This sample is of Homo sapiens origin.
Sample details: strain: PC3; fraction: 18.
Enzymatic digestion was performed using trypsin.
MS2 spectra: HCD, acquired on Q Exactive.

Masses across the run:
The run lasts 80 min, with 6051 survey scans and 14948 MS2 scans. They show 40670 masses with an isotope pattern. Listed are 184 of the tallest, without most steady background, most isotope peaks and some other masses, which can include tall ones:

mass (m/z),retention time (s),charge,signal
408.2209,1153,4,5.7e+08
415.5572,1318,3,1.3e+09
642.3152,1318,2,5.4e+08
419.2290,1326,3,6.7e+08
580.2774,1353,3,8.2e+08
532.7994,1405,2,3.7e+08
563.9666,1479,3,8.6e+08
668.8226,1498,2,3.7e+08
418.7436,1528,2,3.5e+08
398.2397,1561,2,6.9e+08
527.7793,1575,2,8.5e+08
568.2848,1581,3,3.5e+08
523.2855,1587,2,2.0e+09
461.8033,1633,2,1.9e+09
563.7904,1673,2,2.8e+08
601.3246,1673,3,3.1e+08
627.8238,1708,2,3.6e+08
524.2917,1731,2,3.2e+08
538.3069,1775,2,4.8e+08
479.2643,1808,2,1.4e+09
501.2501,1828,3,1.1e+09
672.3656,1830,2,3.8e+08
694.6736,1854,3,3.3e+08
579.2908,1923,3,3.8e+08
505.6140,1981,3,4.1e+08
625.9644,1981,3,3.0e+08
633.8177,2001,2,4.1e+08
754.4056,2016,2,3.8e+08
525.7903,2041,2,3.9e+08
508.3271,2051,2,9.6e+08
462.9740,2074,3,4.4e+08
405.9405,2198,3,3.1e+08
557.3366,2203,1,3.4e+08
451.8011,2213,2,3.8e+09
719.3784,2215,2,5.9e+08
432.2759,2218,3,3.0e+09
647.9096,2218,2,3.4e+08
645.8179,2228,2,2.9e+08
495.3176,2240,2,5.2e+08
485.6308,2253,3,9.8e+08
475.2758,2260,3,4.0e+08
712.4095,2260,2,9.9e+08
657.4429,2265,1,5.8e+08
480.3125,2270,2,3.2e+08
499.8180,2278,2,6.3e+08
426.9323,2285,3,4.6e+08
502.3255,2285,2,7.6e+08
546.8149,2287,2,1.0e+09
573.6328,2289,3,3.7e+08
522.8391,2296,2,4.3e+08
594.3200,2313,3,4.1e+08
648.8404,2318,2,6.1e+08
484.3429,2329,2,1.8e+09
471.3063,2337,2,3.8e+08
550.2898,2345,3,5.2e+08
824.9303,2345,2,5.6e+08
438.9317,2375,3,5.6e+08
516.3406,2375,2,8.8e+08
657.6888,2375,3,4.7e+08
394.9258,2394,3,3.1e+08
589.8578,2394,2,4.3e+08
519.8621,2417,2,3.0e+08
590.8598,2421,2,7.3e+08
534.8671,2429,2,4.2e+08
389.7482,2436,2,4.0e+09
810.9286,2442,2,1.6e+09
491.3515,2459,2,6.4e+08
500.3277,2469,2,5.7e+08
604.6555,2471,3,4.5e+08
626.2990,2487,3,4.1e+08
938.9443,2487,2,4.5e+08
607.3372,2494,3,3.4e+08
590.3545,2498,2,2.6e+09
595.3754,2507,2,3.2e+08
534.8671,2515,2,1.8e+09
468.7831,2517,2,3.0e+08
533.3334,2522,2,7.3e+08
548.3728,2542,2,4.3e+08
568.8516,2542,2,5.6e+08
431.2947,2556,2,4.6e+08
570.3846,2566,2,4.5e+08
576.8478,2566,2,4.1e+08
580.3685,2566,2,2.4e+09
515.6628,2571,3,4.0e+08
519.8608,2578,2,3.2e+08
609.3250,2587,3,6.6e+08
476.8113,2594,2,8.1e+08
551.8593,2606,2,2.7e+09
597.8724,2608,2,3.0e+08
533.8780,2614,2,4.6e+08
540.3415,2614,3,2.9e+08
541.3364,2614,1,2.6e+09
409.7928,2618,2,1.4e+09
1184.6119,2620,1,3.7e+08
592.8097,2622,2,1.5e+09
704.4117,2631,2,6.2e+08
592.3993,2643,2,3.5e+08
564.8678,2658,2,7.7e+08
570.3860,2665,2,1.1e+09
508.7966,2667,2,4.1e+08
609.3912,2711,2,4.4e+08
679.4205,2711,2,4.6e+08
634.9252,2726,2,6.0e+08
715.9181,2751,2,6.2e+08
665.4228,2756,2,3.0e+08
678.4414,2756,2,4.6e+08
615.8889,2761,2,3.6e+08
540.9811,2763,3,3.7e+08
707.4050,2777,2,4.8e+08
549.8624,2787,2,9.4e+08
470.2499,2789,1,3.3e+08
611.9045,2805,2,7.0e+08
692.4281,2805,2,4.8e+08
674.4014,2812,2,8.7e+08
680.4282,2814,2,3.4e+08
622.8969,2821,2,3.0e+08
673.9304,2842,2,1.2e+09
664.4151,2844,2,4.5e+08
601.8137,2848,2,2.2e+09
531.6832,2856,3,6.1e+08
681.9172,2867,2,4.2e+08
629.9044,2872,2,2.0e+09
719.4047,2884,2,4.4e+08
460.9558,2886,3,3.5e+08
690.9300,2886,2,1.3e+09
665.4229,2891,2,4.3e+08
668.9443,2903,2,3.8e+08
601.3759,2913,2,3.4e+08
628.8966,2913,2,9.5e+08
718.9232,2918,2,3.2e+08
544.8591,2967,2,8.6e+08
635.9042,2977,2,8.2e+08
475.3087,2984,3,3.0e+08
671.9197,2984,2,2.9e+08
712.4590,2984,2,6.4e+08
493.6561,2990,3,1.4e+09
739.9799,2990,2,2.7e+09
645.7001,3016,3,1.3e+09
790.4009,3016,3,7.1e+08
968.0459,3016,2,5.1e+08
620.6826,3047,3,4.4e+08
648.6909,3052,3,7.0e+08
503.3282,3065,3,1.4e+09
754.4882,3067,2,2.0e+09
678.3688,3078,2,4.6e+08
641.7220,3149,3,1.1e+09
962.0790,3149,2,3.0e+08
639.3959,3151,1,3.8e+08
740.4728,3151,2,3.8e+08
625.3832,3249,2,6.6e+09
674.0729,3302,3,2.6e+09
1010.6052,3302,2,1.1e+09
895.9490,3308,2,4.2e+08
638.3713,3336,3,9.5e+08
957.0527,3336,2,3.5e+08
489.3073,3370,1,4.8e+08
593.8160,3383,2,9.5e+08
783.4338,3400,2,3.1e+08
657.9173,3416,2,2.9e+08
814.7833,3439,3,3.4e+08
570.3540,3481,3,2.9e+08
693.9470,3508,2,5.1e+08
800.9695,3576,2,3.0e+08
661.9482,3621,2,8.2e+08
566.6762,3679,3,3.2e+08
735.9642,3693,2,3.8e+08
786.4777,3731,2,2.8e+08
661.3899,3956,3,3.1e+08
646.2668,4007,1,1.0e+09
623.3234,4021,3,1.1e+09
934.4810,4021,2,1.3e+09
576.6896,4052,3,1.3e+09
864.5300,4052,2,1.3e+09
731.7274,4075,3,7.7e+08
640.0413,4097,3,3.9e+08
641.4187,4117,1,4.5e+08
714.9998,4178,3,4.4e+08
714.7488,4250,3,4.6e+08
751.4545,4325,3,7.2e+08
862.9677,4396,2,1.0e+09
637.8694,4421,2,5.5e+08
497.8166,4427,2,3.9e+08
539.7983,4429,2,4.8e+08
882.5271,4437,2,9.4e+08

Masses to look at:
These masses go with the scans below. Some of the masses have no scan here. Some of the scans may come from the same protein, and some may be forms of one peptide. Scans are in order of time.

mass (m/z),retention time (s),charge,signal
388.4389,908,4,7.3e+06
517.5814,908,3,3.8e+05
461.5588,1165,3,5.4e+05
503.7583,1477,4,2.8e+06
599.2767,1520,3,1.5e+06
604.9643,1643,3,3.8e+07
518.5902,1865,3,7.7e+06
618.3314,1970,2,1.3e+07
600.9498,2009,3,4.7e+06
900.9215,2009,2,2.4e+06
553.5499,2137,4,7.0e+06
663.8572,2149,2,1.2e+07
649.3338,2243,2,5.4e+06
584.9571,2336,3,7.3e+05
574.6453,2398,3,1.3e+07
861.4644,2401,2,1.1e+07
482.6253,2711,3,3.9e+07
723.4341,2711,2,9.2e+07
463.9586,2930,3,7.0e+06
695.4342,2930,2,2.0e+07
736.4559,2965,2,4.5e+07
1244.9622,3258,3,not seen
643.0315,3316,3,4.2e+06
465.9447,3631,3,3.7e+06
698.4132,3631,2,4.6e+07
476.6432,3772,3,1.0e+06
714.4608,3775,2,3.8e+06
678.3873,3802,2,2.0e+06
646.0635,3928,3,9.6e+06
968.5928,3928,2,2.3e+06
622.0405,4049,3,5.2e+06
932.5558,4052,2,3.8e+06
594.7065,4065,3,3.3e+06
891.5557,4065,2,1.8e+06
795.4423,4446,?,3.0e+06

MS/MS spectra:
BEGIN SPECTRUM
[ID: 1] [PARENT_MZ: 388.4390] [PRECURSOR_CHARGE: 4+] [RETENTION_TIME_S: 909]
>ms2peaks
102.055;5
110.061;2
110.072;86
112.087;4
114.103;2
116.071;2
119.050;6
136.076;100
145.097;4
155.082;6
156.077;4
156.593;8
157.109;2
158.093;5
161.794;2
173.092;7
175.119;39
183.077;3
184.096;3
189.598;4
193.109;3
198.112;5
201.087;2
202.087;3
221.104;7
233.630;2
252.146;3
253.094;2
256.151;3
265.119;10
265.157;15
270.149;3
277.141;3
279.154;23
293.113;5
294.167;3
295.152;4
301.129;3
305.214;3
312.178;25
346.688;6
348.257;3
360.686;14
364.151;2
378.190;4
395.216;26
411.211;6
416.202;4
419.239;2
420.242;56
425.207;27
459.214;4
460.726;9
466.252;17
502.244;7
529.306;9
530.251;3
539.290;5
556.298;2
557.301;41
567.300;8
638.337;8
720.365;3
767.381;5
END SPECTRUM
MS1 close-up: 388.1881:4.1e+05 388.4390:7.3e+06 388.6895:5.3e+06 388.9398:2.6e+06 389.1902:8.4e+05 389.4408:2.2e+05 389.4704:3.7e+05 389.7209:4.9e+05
Peptide candidates:
- (tmtpro)-DHYEATAM(ox)HR: firm, 99%
Source protein: 26S proteasome non-ATPase regulatory subunit 10 (PSMD10, O75832)
Interpreted peaks: 102.055 is Imm-E, 110.072 is Imm-H, 112.087 is Imm-R-NH3, 136.076 is Imm-Y, 145.097 is AT-CO internal, 155.082 is AT-H2O internal, 156.593 is y2^2, 157.109 is y1-H2O, 158.093 is y1-NH3, 173.092 is AT internal, 175.119 is y1, 183.077 is EA-H2O internal, 201.087 is EA internal, 265.119 is YE-CO internal, 270.149 is b2-H2O^2, 279.154 is b2^2, 293.113 is YE internal, 294.167 is y2-H2O, 295.152 is y2-NH3, 301.129 is HY internal, 305.214 is tag ion, 312.178 is y2, 360.686 is b3^2, 364.151 is YEA internal, 395.216 is y3-CH4SO, 416.202 is b4-H2O^2, 420.242 is b1, 425.207 is b4^2, 459.214 is y3, 460.726 is b5^2, 466.252 is y4-CH4SO, 502.244 is b6-H2O^2, 529.306 is a2, 530.251 is y4, 539.290 is b2-H2O, 557.301 is b2, 567.300 is y5-CH4SO, 638.337 is y6-CH4SO, 720.365 is b3, 767.381 is y7-CH4SO

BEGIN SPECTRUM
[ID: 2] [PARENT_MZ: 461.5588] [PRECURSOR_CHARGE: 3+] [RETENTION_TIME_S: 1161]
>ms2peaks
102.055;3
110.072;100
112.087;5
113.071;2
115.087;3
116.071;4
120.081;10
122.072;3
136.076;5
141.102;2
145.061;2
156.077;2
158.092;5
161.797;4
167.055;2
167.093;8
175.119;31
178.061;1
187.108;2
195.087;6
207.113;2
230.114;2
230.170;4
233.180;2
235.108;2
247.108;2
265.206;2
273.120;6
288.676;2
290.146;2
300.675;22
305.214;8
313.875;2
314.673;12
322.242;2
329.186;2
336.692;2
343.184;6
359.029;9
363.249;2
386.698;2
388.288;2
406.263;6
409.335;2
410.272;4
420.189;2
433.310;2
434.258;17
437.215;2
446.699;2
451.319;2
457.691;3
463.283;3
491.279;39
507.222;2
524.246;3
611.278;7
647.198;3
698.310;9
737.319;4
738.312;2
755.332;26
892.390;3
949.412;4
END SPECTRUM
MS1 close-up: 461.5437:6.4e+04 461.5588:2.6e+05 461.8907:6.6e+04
Peptide candidates:
- (tmtpro)-EGHGSSSFDR: firm, 99%
Source protein: Pre-mRNA-splicing factor 38B (PRPF38B, Q5VTL8)
Interpreted peaks: 102.055 is Imm-E, 110.072 is Imm-H, 112.087 is Imm-R-NH3, 120.081 is Imm-F, 145.061 is GS internal, 158.092 is y1-NH3, 167.093 is GH-CO internal, 175.119 is y1, 195.087 is GH internal, 207.113 is SF-CO internal, 235.108 is SF internal, 273.120 is y2-NH3, 290.146 is y2, 305.214 is tag ion, 314.673 is b3^2, 343.184 is b4^2, 386.698 is b5^2, 406.263 is a1, 420.189 is y3-NH3, 434.258 is b1, 437.215 is y3, 446.699 is y8^2, 463.283 is a2, 491.279 is b2, 507.222 is y4-NH3, 524.246 is y4, 611.278 is y5, 698.310 is y6, 737.319 is y7-H2O, 738.312 is y7-NH3, 755.332 is y7, 892.390 is y8, 949.412 is y9

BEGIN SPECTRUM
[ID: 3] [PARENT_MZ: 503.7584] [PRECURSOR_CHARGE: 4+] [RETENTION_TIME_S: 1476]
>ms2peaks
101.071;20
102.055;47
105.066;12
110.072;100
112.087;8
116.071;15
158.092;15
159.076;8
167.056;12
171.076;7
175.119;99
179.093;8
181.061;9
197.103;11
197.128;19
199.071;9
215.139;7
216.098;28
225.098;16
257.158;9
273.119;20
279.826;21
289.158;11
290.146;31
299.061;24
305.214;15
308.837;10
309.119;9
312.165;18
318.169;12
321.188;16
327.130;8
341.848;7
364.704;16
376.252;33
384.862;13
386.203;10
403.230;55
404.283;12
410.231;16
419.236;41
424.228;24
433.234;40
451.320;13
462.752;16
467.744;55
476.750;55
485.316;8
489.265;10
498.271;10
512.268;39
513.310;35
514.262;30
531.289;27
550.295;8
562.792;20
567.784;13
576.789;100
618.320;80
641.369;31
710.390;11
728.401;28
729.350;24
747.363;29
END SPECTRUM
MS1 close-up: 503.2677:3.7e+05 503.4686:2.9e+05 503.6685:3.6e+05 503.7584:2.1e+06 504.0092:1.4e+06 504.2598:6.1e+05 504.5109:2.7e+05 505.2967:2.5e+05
Peptide candidates:
- (tmtpro)-AHQSHSAEIESQIDR: firm, 99%
Source protein: Suppressor of IKBKE 1 (SIKE1, Q9BRV8)
Interpreted peaks: 101.071 is Imm-Q, 102.055 is Imm-E, 110.072 is Imm-H, 112.087 is Imm-R-NH3, 158.092 is y1-NH3, 159.076 is SA internal, 175.119 is y1, 197.103 is SH-CO internal, 216.098 is QS internal, 225.098 is SH internal, 257.158 is b2^2, 273.119 is y2-NH3, 289.158 is b5^3, 290.146 is y2, 305.214 is tag ion, 318.169 is b6^3, 321.188 is b3^2, 341.848 is b7^3, 364.704 is b4^2, 376.252 is b1, 384.862 is b8^3, 386.203 is y3-NH3, 403.230 is y3, 424.228 is b5-H2O^2, 433.234 is b5^2, 467.744 is b6-H2O^2, 476.750 is b6^2, 485.316 is a2, 512.268 is b7^2, 513.310 is b2, 514.262 is y4-NH3, 531.289 is y4, 567.784 is b8-H2O^2, 576.789 is b8^2, 618.320 is y5, 641.369 is b3, 710.390 is b4-H2O, 728.401 is b4, 729.350 is y6-H2O, 747.363 is y6

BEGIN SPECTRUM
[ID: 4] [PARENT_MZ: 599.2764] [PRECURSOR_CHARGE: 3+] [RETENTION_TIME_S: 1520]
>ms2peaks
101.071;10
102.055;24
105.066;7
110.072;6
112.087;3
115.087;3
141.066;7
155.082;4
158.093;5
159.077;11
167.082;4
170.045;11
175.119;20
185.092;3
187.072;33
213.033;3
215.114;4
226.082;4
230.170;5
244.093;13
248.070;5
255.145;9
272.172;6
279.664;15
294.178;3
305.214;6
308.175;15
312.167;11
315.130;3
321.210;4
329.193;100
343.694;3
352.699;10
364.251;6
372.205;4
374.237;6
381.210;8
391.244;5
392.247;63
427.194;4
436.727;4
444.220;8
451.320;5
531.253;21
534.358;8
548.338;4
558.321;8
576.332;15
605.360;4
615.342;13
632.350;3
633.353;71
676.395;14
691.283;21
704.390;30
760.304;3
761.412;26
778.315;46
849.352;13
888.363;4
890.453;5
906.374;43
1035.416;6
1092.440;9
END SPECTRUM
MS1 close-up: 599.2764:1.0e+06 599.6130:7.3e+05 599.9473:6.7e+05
Peptide candidates:
- (tmtpro)-SPSGAGEGASC(cam)SDGPR: firm, 99%
Source protein: G protein-regulated inducer of neurite outgrowth 1 (GPRIN1, Q7Z2K8)
Interpreted peaks: 102.055 is Imm-E, 112.087 is Imm-R-NH3, 141.066 is AS-H2O internal, 155.082 is GP internal, 158.093 is y1-NH3, 159.077 is AS internal, 167.082 is PS-H2O internal, 175.119 is y1, 185.092 is PS internal, 187.072 is GE internal, 226.082 is GEG-H2O internal, 244.093 is GEG internal, 248.070 is SC(cam) internal, 255.145 is y2-NH3, 272.172 is y2, 305.214 is tag ion, 312.167 is y3-NH3, 315.130 is GAGE internal, 329.193 is y3, 364.251 is a1, 392.247 is b1, 427.194 is y4-NH3, 444.220 is y4, 531.253 is y5, 548.338 is a3, 558.321 is b3-H2O, 576.332 is b3, 605.360 is a4, 615.342 is b4-H2O, 633.353 is b4, 676.395 is a5, 691.283 is y6, 704.390 is b5, 760.304 is y7-H2O, 761.412 is b6, 778.315 is y7, 849.352 is y8, 888.363 is y9-H2O, 890.453 is b7, 906.374 is y9, 1035.416 is y10, 1092.440 is y11

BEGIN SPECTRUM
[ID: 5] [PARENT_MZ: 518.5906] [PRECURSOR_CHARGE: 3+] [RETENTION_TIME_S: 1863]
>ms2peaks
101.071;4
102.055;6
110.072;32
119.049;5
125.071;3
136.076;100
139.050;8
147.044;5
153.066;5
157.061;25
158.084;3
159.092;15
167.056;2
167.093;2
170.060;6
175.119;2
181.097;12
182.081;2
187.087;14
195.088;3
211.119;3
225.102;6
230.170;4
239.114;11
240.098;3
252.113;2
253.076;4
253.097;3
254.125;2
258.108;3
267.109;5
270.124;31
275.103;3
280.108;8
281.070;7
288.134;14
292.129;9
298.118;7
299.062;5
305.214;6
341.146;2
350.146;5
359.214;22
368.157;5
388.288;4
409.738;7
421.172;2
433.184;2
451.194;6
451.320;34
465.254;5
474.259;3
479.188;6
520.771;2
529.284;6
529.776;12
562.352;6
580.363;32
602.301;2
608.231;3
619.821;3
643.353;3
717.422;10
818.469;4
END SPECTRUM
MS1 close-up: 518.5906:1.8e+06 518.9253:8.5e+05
Peptide candidates:
- EWYQETHEK(tmtpro): firm, 99%
Source protein: Microtubule-associated protein 1B (MAP1B, P46821)
Interpreted peaks: 101.071 is Imm-Q, 102.055 is a1, 110.072 is Imm-H, 136.076 is Imm-Y, 159.092 is Imm-W, 211.119 is TH-CO internal, 239.114 is TH internal, 240.098 is QE-H2O internal, 258.108 is QE internal, 267.109 is HE internal, 288.134 is a2, 292.129 is YQ internal, 298.118 is b2-H2O, 305.214 is tag ion, 350.146 is ETH-H2O internal, 359.214 is y3^2, 368.157 is ETH internal, 409.738 is y4^2, 421.172 is YQE internal, 451.194 is a3, 451.320 is y1, 465.254 is y5-H2O^2, 474.259 is y5^2, 479.188 is b3, 529.284 is y6-H2O^2, 529.776 is y6-NH3^2, 562.352 is y2-H2O, 580.363 is y2, 619.821 is y7^2, 717.422 is y3, 818.469 is y4

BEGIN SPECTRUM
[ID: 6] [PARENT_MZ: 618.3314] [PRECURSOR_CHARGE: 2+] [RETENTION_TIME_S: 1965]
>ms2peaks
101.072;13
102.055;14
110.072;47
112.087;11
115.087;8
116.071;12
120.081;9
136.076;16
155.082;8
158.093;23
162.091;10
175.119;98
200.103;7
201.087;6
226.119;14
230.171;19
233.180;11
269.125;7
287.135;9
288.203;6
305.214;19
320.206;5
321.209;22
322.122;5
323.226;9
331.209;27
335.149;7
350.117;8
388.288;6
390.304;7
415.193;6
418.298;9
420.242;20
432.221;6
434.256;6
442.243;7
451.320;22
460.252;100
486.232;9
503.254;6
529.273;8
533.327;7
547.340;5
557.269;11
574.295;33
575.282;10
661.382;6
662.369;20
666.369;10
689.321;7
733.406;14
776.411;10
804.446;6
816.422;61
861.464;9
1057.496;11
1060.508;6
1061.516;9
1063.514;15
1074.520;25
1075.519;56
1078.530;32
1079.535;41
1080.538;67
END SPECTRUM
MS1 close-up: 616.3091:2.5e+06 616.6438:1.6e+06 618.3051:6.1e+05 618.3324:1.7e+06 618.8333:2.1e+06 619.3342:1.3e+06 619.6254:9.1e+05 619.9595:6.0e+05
Peptide candidates:
- (tmtpro)-DLEAAGAER: firm, 99%
Source protein: G protein-regulated inducer of neurite outgrowth 1 (GPRIN1, Q7Z2K8)
Interpreted peaks: 102.055 is Imm-E, 112.087 is Imm-R-NH3, 158.093 is y1-NH3, 175.119 is y1, 200.103 is AAG internal, 287.135 is y2-NH3, 305.214 is tag ion, 415.193 is y4-NH3, 420.242 is b1, 432.221 is y4, 486.232 is y5-NH3, 503.254 is y5, 533.327 is b2, 557.269 is y6-NH3, 574.295 is y6, 662.369 is b3, 733.406 is b4, 804.446 is b5, 816.422 is y8, 861.464 is b6

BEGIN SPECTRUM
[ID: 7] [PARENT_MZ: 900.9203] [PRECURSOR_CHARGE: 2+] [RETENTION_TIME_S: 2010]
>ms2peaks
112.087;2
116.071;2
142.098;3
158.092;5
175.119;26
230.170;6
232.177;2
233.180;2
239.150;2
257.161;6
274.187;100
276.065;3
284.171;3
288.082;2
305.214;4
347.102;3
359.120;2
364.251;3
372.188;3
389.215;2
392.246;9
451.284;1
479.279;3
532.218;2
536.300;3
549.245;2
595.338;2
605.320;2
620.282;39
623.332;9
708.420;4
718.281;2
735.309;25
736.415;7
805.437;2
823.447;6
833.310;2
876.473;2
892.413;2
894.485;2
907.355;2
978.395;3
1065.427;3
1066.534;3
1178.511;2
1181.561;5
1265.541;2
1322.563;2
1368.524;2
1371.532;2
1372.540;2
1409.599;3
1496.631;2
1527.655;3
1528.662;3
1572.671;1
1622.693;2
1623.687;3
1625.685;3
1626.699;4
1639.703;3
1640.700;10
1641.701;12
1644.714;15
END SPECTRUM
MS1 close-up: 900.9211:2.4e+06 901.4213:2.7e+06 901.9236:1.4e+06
Peptide candidates:
- (tmtpro)-SSGSLSAGDDAC(cam)DVR: firm, 99%
Source protein: Methionine--tRNA ligase, mitochondrial (MARS2, Q96GW9)
Interpreted peaks: 112.087 is Imm-R-NH3, 158.092 is y1-NH3, 175.119 is y1, 257.161 is y2-NH3, 274.187 is y2, 276.065 is C(cam)D internal, 288.082 is GDD internal, 305.214 is tag ion, 347.102 is DAC(cam) internal, 359.120 is AGDD internal, 364.251 is a1, 372.188 is y3-NH3, 389.215 is y3, 392.246 is b1, 451.284 is a2, 479.279 is b2, 532.218 is y4-NH3, 536.300 is b3, 549.245 is y4, 595.338 is a4, 605.320 is b4-H2O, 620.282 is y5, 623.332 is b4, 708.420 is a5, 718.281 is y6-NH3, 735.309 is y6, 736.415 is b5, 805.437 is b6-H2O, 823.447 is b6, 833.310 is y7-NH3, 876.473 is b7-H2O, 892.413 is p-NH3^2, 894.485 is b7, 907.355 is y8, 978.395 is y9, 1065.427 is y10, 1066.534 is b9, 1178.511 is y11, 1181.561 is b10, 1265.541 is y12, 1322.563 is y13, 1409.599 is y14, 1527.655 is b13, 1528.662 is b13 isotope

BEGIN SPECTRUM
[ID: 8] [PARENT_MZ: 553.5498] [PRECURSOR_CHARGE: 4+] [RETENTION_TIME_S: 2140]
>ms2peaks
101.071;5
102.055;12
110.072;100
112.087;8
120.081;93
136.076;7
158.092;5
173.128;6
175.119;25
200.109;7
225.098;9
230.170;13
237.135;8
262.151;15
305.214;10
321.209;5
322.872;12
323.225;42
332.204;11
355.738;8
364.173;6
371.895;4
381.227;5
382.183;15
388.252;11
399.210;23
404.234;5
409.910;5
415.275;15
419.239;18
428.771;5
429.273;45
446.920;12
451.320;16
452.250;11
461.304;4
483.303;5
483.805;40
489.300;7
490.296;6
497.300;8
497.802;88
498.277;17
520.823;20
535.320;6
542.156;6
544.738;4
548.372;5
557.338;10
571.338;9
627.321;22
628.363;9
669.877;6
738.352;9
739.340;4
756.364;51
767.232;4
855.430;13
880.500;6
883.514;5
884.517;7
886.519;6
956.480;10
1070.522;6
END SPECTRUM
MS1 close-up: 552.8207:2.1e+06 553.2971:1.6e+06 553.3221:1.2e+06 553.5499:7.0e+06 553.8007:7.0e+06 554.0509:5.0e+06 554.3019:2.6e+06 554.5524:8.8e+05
Peptide candidates: no peptide assigned

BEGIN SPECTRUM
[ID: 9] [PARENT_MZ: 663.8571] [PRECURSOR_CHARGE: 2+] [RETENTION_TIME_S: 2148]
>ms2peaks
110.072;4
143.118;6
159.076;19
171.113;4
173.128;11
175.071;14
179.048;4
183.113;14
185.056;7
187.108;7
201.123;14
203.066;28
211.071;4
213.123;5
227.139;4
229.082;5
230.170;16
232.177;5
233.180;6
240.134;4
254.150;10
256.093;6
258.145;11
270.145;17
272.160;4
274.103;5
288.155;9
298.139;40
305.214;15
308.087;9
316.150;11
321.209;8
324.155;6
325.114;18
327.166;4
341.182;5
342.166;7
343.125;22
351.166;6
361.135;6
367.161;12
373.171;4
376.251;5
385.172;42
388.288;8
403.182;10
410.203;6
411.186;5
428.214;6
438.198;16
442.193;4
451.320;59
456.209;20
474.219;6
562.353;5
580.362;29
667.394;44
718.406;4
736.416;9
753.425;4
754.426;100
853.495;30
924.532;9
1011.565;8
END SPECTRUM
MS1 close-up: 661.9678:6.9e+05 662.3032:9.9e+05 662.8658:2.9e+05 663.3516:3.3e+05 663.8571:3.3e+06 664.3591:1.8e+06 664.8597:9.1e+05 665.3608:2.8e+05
Peptide candidates:
- DSISAVSSEK(tmtpro): firm, 99%
Source protein: Microtubule-associated protein 1B (MAP1B, P46821)
Interpreted peaks: 143.118 is AV-CO internal, 159.076 is SA internal, 171.113 is AV internal, 173.128 is SI-CO internal, 175.071 is a2, 183.113 is SI-H2O internal, 185.056 is b2-H2O, 187.108 is VS internal, 201.123 is SI internal, 203.066 is b2, 240.134 is SAV-H2O internal, 254.150 is ISA-H2O internal, 258.145 is SAV internal, 272.160 is ISA internal, 288.155 is a3, 298.139 is b3-H2O, 305.214 is tag ion, 316.150 is b3, 385.172 is b4-H2O, 403.182 is b4, 451.320 is y1, 456.209 is b5-H2O, 474.219 is b5, 562.353 is y2-H2O, 580.362 is y2, 667.394 is y3, 736.416 is y4-H2O, 754.426 is y4, 853.495 is y5, 924.532 is y6, 1011.565 is y7

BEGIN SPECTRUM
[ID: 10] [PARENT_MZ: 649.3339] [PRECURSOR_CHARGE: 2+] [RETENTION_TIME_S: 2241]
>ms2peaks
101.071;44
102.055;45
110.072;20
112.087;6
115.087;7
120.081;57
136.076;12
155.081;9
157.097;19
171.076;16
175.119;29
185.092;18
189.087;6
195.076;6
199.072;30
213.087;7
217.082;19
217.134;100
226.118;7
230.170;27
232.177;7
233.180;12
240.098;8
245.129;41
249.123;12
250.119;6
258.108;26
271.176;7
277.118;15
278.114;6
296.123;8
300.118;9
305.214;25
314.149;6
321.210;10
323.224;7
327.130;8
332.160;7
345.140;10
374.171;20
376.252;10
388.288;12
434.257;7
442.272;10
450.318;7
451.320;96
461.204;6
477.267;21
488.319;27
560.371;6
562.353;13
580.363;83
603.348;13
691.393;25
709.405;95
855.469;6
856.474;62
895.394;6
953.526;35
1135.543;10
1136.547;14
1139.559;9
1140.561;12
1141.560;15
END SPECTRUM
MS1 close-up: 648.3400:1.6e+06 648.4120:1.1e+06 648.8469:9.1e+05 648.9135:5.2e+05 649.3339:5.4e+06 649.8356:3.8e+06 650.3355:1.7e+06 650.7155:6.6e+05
Peptide candidates:
- GAESPFEEK(tmtpro): firm, 99%
Source protein: Microtubule-associated protein 1B (MAP1B, P46821)
Interpreted peaks: 101.071 is a2, 102.055 is Imm-E, 120.081 is Imm-F, 157.097 is SP-CO internal, 185.092 is SP internal, 189.087 is ES-CO internal, 199.072 is ES-H2O internal, 217.082 is ES internal, 217.134 is PF-CO internal, 240.098 is b3-H2O, 245.129 is PF internal, 249.123 is FE-CO internal, 258.108 is b3, 277.118 is FE internal, 305.214 is tag ion, 314.149 is SPF-H2O internal, 327.130 is b4-H2O, 332.160 is SPF internal, 345.140 is b4, 374.171 is PFE internal, 451.320 is y1, 461.204 is ESPF internal, 477.267 is y5^2, 562.353 is y2-H2O, 580.363 is y2, 691.393 is y3-H2O, 709.405 is y3, 856.474 is y4, 953.526 is y5

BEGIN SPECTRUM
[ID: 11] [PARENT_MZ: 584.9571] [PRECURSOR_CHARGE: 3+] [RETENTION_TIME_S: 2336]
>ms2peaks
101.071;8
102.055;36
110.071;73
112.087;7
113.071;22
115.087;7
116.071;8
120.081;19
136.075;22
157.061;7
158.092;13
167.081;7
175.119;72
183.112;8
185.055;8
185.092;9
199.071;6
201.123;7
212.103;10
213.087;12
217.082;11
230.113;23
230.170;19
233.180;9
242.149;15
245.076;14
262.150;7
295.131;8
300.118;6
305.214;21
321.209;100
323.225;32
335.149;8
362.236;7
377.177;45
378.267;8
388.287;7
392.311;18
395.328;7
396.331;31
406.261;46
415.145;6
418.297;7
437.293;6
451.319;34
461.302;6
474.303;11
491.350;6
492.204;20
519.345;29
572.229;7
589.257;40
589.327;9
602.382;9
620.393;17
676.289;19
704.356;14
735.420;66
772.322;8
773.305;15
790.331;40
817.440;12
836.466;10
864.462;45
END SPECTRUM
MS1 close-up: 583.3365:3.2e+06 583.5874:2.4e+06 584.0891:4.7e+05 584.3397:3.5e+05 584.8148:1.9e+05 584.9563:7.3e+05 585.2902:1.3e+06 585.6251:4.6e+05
Peptide candidates:
- (tmtpro)-TLTDEVNSPDSDR: firm, 99%
Source protein: SWI/SNF complex subunit SMARCC2 (SMARCC2, Q8TAQ2)
Interpreted peaks: 102.055 is Imm-E, 112.087 is Imm-R-NH3, 158.092 is y1-NH3, 167.081 is SP-H2O internal, 175.119 is y1, 185.092 is SP internal, 199.071 is TD-H2O internal, 213.087 is PD internal, 217.082 is TD internal, 245.076 is DE internal, 295.131 is y5^2, 300.118 is SPD internal, 305.214 is tag ion, 377.177 is y3, 378.267 is a1, 406.261 is b1, 415.145 is PDSD internal, 491.350 is a2, 492.204 is y4, 519.345 is b2, 572.229 is y5-NH3, 589.257 is y5, 602.382 is b3-H2O, 620.393 is b3, 676.289 is y6, 735.420 is b4, 772.322 is y7-H2O, 773.305 is y7-NH3, 790.331 is y7, 836.466 is a5, 864.462 is b5

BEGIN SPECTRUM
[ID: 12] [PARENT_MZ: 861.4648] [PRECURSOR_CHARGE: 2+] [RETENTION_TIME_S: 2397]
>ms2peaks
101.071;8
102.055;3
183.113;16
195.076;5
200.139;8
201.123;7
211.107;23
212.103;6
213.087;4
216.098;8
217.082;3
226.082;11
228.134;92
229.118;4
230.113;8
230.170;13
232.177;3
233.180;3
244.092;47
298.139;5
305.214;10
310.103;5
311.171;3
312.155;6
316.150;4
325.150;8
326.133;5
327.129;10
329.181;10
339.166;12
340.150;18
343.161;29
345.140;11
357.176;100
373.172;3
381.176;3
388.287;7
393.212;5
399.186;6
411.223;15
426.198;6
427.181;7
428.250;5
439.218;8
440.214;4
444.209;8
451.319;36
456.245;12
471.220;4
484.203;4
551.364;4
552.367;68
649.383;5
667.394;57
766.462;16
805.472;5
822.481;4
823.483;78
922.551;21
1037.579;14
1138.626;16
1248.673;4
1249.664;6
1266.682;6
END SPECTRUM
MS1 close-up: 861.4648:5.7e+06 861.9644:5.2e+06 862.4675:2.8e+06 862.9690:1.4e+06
Peptide candidates:
- INEVQTDVGVDTK(tmtpro): firm, 99%
Source protein: Twinfilin-1 (TWF1, Q12792)
Interpreted peaks: 101.071 is Imm-Q, 102.055 is Imm-E, 200.139 is a2, 201.123 is EV-CO internal, 211.107 is b2-NH3, 212.103 is QT-H2O internal, 216.098 is NE-CO internal, 217.082 is TD internal, 226.082 is NE-H2O internal, 228.134 is b2, 229.118 is EV internal, 230.113 is QT internal, 244.092 is NE internal, 298.139 is TDV-H2O internal, 305.214 is tag ion, 316.150 is TDV internal, 325.150 is NEV-H2O internal, 327.129 is QTD-H2O internal, 329.181 is a3, 339.166 is b3-H2O, 340.150 is b3-NH3, 343.161 is NEV internal, 345.140 is QTD internal, 357.176 is b3, 373.172 is TDVG internal, 428.250 is a4, 439.218 is b4-NH3, 444.209 is VQTD internal, 451.319 is y1, 456.245 is b4, 471.220 is NEVQ internal, 552.367 is y2, 649.383 is y3-H2O, 667.394 is y3, 766.462 is y4, 805.472 is y5-H2O, 823.483 is y5, 922.551 is y6, 1037.579 is y7, 1138.626 is y8, 1248.673 is y9-H2O, 1249.664 is y9-NH3, 1266.682 is y9

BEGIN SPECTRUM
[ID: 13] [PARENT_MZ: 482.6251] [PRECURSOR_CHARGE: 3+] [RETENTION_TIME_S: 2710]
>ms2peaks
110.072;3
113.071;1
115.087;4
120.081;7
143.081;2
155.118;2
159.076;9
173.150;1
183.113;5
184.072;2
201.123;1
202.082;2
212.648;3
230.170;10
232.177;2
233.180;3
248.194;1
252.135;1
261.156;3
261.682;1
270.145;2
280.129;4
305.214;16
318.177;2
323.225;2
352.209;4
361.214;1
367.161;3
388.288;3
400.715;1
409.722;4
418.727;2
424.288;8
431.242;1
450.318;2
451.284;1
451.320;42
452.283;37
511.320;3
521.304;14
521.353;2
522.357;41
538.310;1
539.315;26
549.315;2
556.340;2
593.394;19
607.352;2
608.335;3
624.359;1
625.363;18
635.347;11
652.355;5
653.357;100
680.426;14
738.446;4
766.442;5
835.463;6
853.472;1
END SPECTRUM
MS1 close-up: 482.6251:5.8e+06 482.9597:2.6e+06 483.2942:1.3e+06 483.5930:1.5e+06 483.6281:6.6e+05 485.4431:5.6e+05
Peptide candidates:
- (tmtpro)-FSNISAAK(tmtpro): firm, 99%
Source protein: T-complex protein 1 subunit delta (CCT4, P50991) (or a close relative)
Interpreted peaks: 115.087 is AA-CO internal, 120.081 is Imm-F, 143.081 is AA internal, 159.076 is SA internal, 183.113 is IS-H2O internal, 184.072 is SN-H2O internal, 201.123 is IS internal, 202.082 is SN internal, 261.682 is y2^2, 305.214 is tag ion, 424.288 is a1, 451.320 is y1, 452.283 is b1, 511.320 is a2, 521.304 is b2-H2O, 522.357 is y2, 539.315 is b2, 593.394 is y3, 625.363 is a3, 635.347 is b3-H2O, 653.357 is b3, 680.426 is y4, 738.446 is a4, 766.442 is b4, 835.463 is b5-H2O, 853.472 is b5

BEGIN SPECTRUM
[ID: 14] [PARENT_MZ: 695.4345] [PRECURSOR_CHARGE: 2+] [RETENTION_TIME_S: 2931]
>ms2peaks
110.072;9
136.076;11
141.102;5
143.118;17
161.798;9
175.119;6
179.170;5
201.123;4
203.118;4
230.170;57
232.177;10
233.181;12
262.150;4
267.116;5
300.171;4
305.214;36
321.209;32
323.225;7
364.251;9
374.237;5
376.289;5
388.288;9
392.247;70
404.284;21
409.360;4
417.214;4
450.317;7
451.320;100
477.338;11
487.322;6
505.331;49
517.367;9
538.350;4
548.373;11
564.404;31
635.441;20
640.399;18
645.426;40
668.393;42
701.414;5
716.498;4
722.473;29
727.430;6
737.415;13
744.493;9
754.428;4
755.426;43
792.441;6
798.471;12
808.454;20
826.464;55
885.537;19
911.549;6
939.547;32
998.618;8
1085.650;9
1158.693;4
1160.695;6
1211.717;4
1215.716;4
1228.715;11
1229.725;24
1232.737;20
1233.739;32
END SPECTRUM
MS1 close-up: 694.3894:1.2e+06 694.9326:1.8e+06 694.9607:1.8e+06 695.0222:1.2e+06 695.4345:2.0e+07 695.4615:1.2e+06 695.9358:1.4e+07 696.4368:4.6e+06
Peptide candidates:
- (tmtpro)-SLYSAIK(tmtpro): firm, 99%
Source protein: Annexin A3 (ANXA3, P12429)
Interpreted peaks: 136.076 is Imm-Y, 305.214 is tag ion, 364.251 is a1, 392.247 is b1, 451.320 is y1, 477.338 is a2, 487.322 is b2-H2O, 505.331 is b2, 564.404 is y2, 635.441 is y3, 640.399 is a3, 668.393 is b3, 722.473 is y4, 727.430 is a4, 737.415 is b4-H2O, 755.426 is b4, 798.471 is a5, 808.454 is b5-H2O, 826.464 is b5, 885.537 is y5, 911.549 is a6, 939.547 is b6, 998.618 is y6

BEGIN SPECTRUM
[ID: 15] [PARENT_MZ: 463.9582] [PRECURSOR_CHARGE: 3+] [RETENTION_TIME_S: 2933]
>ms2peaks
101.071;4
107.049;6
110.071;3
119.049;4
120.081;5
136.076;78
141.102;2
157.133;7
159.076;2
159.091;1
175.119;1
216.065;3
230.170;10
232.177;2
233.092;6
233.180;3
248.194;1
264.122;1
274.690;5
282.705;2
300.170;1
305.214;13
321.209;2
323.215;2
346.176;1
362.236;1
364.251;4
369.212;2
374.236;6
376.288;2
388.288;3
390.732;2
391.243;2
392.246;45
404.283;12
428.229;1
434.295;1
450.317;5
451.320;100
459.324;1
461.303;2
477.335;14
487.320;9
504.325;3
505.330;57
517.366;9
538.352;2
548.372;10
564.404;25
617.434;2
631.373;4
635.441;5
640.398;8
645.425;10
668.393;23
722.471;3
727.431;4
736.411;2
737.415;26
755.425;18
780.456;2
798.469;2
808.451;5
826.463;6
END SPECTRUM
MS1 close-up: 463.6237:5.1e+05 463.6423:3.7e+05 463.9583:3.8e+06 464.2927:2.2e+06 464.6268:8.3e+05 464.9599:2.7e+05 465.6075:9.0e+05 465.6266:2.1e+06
The same neutral mass as scan 14, in a different charge state and at about the same time. Shared peaks include scan 14's b2, b3, b4, b5, y1, y2, y3 and y4.
Peptide candidates:
- (tmtpro)-SLYSAIK(tmtpro): firm, 99%
Source protein: Annexin A3 (ANXA3, P12429)
Interpreted peaks: 136.076 is Imm-Y, 159.076 is SA internal, 282.705 is y2^2, 305.214 is tag ion, 364.251 is a1, 392.246 is b1, 434.295 is y1-NH3, 451.320 is y1, 477.335 is a2, 487.320 is b2-H2O, 505.330 is b2, 564.404 is y2, 617.434 is y3-H2O, 635.441 is y3, 640.398 is a3, 668.393 is b3, 722.471 is y4, 727.431 is a4, 737.415 is b4-H2O, 755.425 is b4, 798.469 is a5, 808.451 is b5-H2O, 826.463 is b5

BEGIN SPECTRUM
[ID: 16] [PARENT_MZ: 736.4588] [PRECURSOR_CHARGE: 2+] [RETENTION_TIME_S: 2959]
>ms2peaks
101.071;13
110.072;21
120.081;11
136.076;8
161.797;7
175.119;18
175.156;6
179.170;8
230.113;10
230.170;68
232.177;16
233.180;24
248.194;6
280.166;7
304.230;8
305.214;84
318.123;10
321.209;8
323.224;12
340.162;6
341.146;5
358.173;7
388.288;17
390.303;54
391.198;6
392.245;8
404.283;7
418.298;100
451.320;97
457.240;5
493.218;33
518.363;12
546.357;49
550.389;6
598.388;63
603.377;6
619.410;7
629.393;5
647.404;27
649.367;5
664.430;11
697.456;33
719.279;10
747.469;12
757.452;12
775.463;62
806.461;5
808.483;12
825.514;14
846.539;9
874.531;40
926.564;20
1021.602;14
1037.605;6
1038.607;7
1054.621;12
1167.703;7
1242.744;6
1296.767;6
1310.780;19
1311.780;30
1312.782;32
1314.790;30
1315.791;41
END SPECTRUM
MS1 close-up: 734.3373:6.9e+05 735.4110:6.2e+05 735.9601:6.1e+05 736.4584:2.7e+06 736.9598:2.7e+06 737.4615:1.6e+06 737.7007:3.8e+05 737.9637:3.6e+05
Peptide candidates:
- (tmtpro)-LQTQVFK(tmtpro): firm, 99%
Source protein: Small ribosomal subunit protein uS4 (RPS9, P46781)
Interpreted peaks: 101.071 is Imm-Q, 120.081 is Imm-F, 230.113 is QT internal, 305.214 is tag ion, 340.162 is QTQ-H2O internal, 358.173 is QTQ internal, 390.303 is a1, 418.298 is b1, 451.320 is y1, 457.240 is QTQV internal, 518.363 is a2, 546.357 is b2, 598.388 is y2, 619.410 is a3, 629.393 is b3-H2O, 647.404 is b3, 697.456 is y3, 747.469 is a4, 757.452 is b4-H2O, 775.463 is b4, 808.483 is y4-NH3, 825.514 is y4, 846.539 is a5, 874.531 is b5, 926.564 is y5, 1021.602 is b6, 1054.621 is y6

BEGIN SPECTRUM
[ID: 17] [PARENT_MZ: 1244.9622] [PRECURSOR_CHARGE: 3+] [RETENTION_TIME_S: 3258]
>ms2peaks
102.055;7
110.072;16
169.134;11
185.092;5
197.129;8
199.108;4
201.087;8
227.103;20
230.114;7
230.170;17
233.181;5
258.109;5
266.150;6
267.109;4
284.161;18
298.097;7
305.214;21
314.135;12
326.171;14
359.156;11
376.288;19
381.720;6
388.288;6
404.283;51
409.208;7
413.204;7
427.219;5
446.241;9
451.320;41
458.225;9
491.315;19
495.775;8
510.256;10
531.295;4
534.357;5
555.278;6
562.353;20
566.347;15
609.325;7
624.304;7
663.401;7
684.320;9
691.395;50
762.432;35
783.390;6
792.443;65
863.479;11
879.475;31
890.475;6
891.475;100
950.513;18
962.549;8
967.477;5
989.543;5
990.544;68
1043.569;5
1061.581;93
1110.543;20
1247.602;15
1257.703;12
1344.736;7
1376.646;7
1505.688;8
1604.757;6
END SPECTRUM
Peptide candidates:
- (tmtpro)-VSAEAEVAPVSPEVTQEVVEEHC(cam)ASPEDK(tmtpro) via the M+2 peak: firm, 99%
Source protein: Microtubule-associated protein 1B (MAP1B, P46821)
Interpreted peaks: 102.055 is Imm-E, 110.072 is Imm-H, 169.134 is PV-CO internal, 185.092 is SP internal, 197.129 is PV internal, 199.108 is PE-CO internal, 201.087 is AE internal, 227.103 is PE internal, 230.114 is TQ internal, 258.109 is QE internal, 266.150 is PVS-H2O internal, 267.109 is EH internal, 284.161 is PVS internal, 298.097 is HC(cam) internal, 305.214 is tag ion, 314.135 is SPE internal, 326.171 is PEV internal, 359.156 is TQE internal, 376.288 is a1, 404.283 is b1, 413.204 is VSPE internal, 427.219 is PEVT internal, 451.320 is y1, 458.225 is EVTQ internal, 491.315 is b2, 510.256 is PVSPE internal, 534.357 is a3, 555.278 is PEVTQ internal, 562.353 is b3, 566.347 is y2, 609.325 is PVSPEV internal, 624.304 is y8^2, 663.401 is a4, 684.320 is PEVTQE internal, 691.395 is b4, 762.432 is b5, 792.443 is y4, 863.479 is a6, 879.475 is y5, 891.475 is b6, 950.513 is y6, 962.549 is a7, 990.544 is b7, 1043.569 is b8-H2O, 1061.581 is b8, 1110.543 is y7, 1247.602 is y8, 1257.703 is b10, 1344.736 is b11, 1376.646 is y9, 1505.688 is y10, 1604.757 is y11

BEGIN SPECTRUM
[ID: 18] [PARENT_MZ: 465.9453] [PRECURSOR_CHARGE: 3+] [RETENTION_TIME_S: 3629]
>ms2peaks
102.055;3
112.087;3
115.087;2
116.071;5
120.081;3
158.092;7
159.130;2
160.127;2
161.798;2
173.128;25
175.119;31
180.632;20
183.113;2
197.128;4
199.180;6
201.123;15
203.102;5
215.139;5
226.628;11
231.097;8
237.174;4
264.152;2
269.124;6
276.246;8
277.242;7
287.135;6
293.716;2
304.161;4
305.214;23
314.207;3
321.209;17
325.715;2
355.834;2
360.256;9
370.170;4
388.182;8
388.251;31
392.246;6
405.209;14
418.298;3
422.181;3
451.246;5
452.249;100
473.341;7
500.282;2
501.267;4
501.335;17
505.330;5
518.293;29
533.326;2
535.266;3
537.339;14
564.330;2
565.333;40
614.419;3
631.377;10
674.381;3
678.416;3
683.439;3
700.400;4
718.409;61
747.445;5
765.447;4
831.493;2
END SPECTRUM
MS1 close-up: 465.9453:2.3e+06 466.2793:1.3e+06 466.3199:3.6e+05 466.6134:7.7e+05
Peptide candidates:
- (tmtpro)-M(ox)LISILTER: firm, 99%
Source protein: Annexin A3 (ANXA3, P12429)
Interpreted peaks: 102.055 is Imm-E, 112.087 is Imm-R-NH3, 158.092 is y1-NH3, 173.128 is IS-CO internal, 175.119 is y1, 183.113 is IS-H2O internal, 197.128 is LT-H2O internal, 201.123 is IS internal, 203.102 is TE-CO internal, 215.139 is LT internal, 231.097 is TE internal, 287.135 is y2-NH3, 304.161 is y2, 305.214 is tag ion, 314.207 is LIS internal, 388.182 is y3-NH3, 405.209 is y3, 452.249 is b1, 500.282 is y4-H2O, 501.267 is y4-NH3, 501.335 is b2-CH4SO, 518.293 is y4, 537.339 is a2, 565.333 is b2, 614.419 is b3-CH4SO, 631.377 is y5, 678.416 is b3, 700.400 is y6-H2O, 718.409 is y6, 747.445 is b4-H2O, 765.447 is b4, 831.493 is y7

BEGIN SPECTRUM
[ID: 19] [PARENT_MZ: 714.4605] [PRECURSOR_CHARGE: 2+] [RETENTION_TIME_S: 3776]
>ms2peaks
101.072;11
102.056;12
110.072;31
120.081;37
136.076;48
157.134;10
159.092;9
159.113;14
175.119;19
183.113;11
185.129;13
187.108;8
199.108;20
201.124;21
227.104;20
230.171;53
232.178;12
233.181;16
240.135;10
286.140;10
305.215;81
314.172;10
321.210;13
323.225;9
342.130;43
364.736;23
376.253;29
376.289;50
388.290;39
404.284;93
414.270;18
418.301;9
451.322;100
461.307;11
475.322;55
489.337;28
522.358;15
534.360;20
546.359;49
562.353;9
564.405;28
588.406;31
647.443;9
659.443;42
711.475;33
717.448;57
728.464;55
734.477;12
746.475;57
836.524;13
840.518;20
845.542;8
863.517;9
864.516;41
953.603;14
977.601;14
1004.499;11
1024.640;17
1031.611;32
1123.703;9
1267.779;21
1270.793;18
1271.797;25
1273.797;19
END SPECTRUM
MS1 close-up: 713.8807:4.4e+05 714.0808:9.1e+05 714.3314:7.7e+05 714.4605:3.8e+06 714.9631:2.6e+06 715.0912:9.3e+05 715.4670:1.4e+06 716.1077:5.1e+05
Peptide candidates:
- (tmtpro)-VALEFLK(tmtpro): firm, 99%
Source protein: Protein N-lysine methyltransferase METTL21A (METTL21A, Q8WXB1)
Interpreted peaks: 102.056 is Imm-E, 120.081 is Imm-F, 305.215 is tag ion, 314.172 is ALE internal, 376.289 is a1, 404.284 is b1, 451.322 is y1, 475.322 is b2, 564.405 is y2, 588.406 is b3, 711.475 is y3, 717.448 is b4, 836.524 is a5, 840.518 is y4, 864.516 is b5, 953.603 is y5, 977.601 is b6, 1024.640 is y6

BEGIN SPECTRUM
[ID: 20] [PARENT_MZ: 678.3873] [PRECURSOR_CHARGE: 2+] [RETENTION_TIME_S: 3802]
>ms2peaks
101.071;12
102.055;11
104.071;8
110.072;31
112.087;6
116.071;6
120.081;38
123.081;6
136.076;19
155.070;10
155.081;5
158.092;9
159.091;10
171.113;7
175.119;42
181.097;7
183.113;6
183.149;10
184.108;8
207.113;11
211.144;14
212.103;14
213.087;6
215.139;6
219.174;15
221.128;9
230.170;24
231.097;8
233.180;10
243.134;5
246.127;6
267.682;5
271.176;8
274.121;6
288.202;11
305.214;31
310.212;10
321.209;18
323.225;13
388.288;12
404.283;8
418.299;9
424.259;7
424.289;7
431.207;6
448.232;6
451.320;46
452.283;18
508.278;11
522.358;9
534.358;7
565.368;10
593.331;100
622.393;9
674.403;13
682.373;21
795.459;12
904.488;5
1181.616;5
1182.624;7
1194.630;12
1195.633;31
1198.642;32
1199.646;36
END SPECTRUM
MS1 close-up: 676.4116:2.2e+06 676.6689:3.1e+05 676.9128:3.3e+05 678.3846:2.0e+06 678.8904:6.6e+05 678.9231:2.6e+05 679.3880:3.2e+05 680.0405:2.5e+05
Peptide candidates:
- (tmtpro)-FTEILC(cam)LR: firm, 99%
Source protein: Annexin A3 (ANXA3, P12429)
Interpreted peaks: 102.055 is Imm-E, 112.087 is Imm-R-NH3, 120.081 is Imm-F, 158.092 is y1-NH3, 175.119 is y1, 271.176 is y2-NH3, 288.202 is y2, 305.214 is tag ion, 424.289 is a1, 431.207 is y3-NH3, 448.232 is y3, 452.283 is b1, 674.403 is y5, 682.373 is b3, 795.459 is b4, 904.488 is y7

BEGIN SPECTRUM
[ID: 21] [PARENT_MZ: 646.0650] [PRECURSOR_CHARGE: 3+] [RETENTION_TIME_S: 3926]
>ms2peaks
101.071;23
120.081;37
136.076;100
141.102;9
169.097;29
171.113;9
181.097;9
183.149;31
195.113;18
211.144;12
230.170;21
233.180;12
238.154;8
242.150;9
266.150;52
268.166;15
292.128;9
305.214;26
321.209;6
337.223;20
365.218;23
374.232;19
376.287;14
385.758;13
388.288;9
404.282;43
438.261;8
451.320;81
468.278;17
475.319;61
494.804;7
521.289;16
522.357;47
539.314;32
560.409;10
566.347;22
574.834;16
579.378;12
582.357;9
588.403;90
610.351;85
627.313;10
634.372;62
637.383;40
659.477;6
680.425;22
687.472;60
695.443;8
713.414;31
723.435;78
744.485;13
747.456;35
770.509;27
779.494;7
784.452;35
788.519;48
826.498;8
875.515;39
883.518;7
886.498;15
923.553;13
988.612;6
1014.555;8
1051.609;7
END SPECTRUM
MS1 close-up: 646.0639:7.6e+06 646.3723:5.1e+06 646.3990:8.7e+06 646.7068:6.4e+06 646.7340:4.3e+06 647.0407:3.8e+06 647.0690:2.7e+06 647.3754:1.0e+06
Peptide candidates:
- (tmtpro)-VALVTPPAVFDAK(tmtpro): firm, 99%
Source protein: Annexin A3 (ANXA3, P12429)
Interpreted peaks: 120.081 is Imm-F, 266.150 is PPA internal, 268.166 is PAV internal, 305.214 is tag ion, 365.218 is PPAV internal, 376.287 is a1, 404.282 is b1, 451.320 is y1, 475.319 is b2, 522.357 is y2, 560.409 is a3, 574.834 is y8^2, 588.403 is b3, 627.313 is PPAVFD internal, 637.383 is y3, 659.477 is a4, 687.472 is b4, 770.509 is b5-H2O, 784.452 is y4, 788.519 is b5, 883.518 is y5, 1051.609 is y7

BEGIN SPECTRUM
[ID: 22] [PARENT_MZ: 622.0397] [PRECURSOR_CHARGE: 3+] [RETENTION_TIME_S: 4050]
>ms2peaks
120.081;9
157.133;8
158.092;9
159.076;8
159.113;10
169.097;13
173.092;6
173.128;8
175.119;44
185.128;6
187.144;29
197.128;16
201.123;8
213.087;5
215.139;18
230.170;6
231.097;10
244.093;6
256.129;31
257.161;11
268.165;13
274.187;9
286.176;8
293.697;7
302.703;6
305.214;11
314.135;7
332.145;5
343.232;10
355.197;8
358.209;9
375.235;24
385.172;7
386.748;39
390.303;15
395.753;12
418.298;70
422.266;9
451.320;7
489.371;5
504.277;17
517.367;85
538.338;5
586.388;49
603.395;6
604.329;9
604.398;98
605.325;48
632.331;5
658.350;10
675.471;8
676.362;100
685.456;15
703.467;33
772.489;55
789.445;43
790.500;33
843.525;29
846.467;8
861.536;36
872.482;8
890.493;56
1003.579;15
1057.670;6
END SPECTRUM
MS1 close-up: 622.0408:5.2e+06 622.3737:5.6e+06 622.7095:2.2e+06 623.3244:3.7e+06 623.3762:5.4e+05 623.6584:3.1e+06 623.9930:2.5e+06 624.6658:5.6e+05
Peptide candidates:
- (tmtpro)-LVSVSALTLATETVR: firm, 99%
Source protein: T-complex protein 1 subunit delta (CCT4, P50991)
Interpreted peaks: 157.133 is AL-CO internal, 158.092 is y1-NH3, 159.076 is SA internal, 173.092 is AT internal, 173.128 is TV-CO internal, 175.119 is y1, 185.128 is AL internal, 187.144 is LT-CO internal, 197.128 is LT-H2O internal, 201.123 is TV internal, 213.087 is TE-H2O internal, 215.139 is LT internal, 231.097 is TE internal, 257.161 is y2-NH3, 268.165 is VSV-H2O internal, 274.187 is y2, 286.176 is VSV internal, 305.214 is tag ion, 314.135 is TET-H2O internal, 332.145 is TET internal, 358.209 is y3-NH3, 375.235 is y3, 390.303 is a1, 418.298 is b1, 489.371 is a2, 504.277 is y4, 517.367 is b2, 586.388 is b3-H2O, 604.398 is b3, 605.325 is y5, 658.350 is y6-H2O, 675.471 is a4, 676.362 is y6, 685.456 is b4-H2O, 703.467 is b4, 772.489 is b5-H2O, 789.445 is y7, 790.500 is b5, 843.525 is b6-H2O, 861.536 is b6, 872.482 is y8-H2O, 890.493 is y8, 1003.579 is y9

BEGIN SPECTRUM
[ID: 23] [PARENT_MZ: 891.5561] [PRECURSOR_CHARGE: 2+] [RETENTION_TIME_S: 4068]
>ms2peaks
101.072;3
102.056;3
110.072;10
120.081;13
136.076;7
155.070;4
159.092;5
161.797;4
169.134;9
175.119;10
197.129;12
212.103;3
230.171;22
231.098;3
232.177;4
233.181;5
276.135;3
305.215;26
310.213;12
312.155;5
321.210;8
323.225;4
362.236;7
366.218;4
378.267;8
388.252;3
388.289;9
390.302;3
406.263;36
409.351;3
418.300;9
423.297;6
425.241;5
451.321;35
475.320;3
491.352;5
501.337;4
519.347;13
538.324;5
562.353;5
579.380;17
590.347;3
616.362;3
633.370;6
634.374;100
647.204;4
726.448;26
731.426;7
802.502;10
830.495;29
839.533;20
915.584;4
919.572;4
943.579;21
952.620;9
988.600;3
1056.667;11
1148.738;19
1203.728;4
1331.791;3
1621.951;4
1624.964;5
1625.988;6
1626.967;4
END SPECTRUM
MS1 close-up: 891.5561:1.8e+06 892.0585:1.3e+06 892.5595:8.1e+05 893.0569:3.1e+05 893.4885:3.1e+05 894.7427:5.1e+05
Peptide candidates:
- (tmtpro)-TIDPVILFQK(tmtpro): firm, 99%
Source protein: Microtubule-associated protein 1B (MAP1B, P46821)
Interpreted peaks: 101.072 is Imm-Q, 120.081 is Imm-F, 169.134 is PV-CO internal, 197.129 is PV internal, 276.135 is FQ internal, 305.215 is tag ion, 310.213 is PVI internal, 312.155 is DPV internal, 378.267 is a1, 406.263 is b1, 423.297 is PVIL internal, 425.241 is IDPV internal, 451.321 is y1, 491.352 is a2, 501.337 is b2-H2O, 519.347 is b2, 562.353 is y2-NH3, 579.380 is y2, 616.362 is b3-H2O, 634.374 is b3, 726.448 is y3, 731.426 is b4, 802.502 is a5, 830.495 is b5, 839.533 is y4, 915.584 is a6, 943.579 is b6, 952.620 is y5, 1056.667 is b7, 1148.738 is y7, 1203.728 is b8, 1331.791 is b9

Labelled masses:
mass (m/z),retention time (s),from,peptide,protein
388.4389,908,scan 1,(tmtpro)-DHYEATAM(ox)HR,PSMD10
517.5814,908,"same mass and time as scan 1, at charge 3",(tmtpro)-DHYEATAM(ox)HR,PSMD10
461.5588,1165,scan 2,(tmtpro)-EGHGSSSFDR,PRPF38B
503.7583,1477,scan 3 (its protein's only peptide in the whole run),(tmtpro)-AHQSHSAEIESQIDR,SIKE1 (rests on one peptide)
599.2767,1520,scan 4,(tmtpro)-SPSGAGEGASC(cam)SDGPR,GPRIN1
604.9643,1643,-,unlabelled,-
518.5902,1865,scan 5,EWYQETHEK(tmtpro),MAP1B
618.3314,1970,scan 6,(tmtpro)-DLEAAGAER,GPRIN1
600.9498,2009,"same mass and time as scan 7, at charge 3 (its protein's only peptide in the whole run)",(tmtpro)-SSGSLSAGDDAC(cam)DVR,MARS2 (rests on one peptide)
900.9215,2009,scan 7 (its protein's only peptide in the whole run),(tmtpro)-SSGSLSAGDDAC(cam)DVR,MARS2 (rests on one peptide)
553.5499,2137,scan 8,unlabelled,-
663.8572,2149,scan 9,DSISAVSSEK(tmtpro),MAP1B
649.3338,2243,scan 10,GAESPFEEK(tmtpro),MAP1B
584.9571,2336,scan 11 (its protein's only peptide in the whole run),(tmtpro)-TLTDEVNSPDSDR,SMARCC2 (rests on one peptide)
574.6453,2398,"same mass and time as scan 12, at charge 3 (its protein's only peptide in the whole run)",INEVQTDVGVDTK(tmtpro),TWF1 (rests on one peptide)
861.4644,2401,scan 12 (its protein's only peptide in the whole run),INEVQTDVGVDTK(tmtpro),TWF1 (rests on one peptide)
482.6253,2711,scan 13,(tmtpro)-FSNISAAK(tmtpro),CCT4 (or a close relative)
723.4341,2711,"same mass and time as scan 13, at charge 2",(tmtpro)-FSNISAAK(tmtpro),CCT4 (or a close relative)
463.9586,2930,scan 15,(tmtpro)-SLYSAIK(tmtpro),ANXA3
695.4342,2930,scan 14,(tmtpro)-SLYSAIK(tmtpro),ANXA3
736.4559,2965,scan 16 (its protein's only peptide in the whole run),(tmtpro)-LQTQVFK(tmtpro),RPS9 (rests on one peptide)
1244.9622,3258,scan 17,(tmtpro)-VSAEAEVAPVSPEVTQEVVEEHC(cam)ASPEDK(tmtpro) via the M+2 peak,MAP1B
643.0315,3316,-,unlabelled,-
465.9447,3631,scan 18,(tmtpro)-M(ox)LISILTER,ANXA3
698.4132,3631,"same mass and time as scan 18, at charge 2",(tmtpro)-M(ox)LISILTER,ANXA3
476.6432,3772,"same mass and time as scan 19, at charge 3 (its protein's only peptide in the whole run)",(tmtpro)-VALEFLK(tmtpro),METTL21A (rests on one peptide)
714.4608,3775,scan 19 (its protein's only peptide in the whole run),(tmtpro)-VALEFLK(tmtpro),METTL21A (rests on one peptide)
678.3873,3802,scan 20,(tmtpro)-FTEILC(cam)LR,ANXA3
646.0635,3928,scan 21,(tmtpro)-VALVTPPAVFDAK(tmtpro),ANXA3
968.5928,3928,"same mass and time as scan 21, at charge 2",(tmtpro)-VALVTPPAVFDAK(tmtpro),ANXA3
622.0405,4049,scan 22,(tmtpro)-LVSVSALTLATETVR,CCT4
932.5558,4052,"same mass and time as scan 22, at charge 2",(tmtpro)-LVSVSALTLATETVR,CCT4
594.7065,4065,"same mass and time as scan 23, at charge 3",(tmtpro)-TIDPVILFQK(tmtpro),MAP1B
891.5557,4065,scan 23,(tmtpro)-TIDPVILFQK(tmtpro),MAP1B
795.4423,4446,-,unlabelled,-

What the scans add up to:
- Scans 4 and 6: 2 peptides of G protein-regulated inducer of neurite outgrowth 1 (GPRIN1, Q7Z2K8). These scans cover residues 73-88 and 767-775 of its 1008 residues.
- Scans 5, 9, 10, 17 and 23: 5 peptides of Microtubule-associated protein 1B (MAP1B, P46821). These scans cover residues 405-414, 1241-1250, 1288-1316, 1424-1432 and 2431-2439 of its 2468 residues.
- Scans 13 and 22: 2 peptides of T-complex protein 1 subunit delta (CCT4, P50991). These scans cover residues 35-42 and 513-527 of its 539 residues. 1 of the peptides could also come from a close relative.
- Scans 14, 15, 18, 20 and 21: 4 peptides of Annexin A3 (ANXA3, P12429). These scans cover residues 40-48, 85-97, 197-204 and 298-304 of its 323 residues.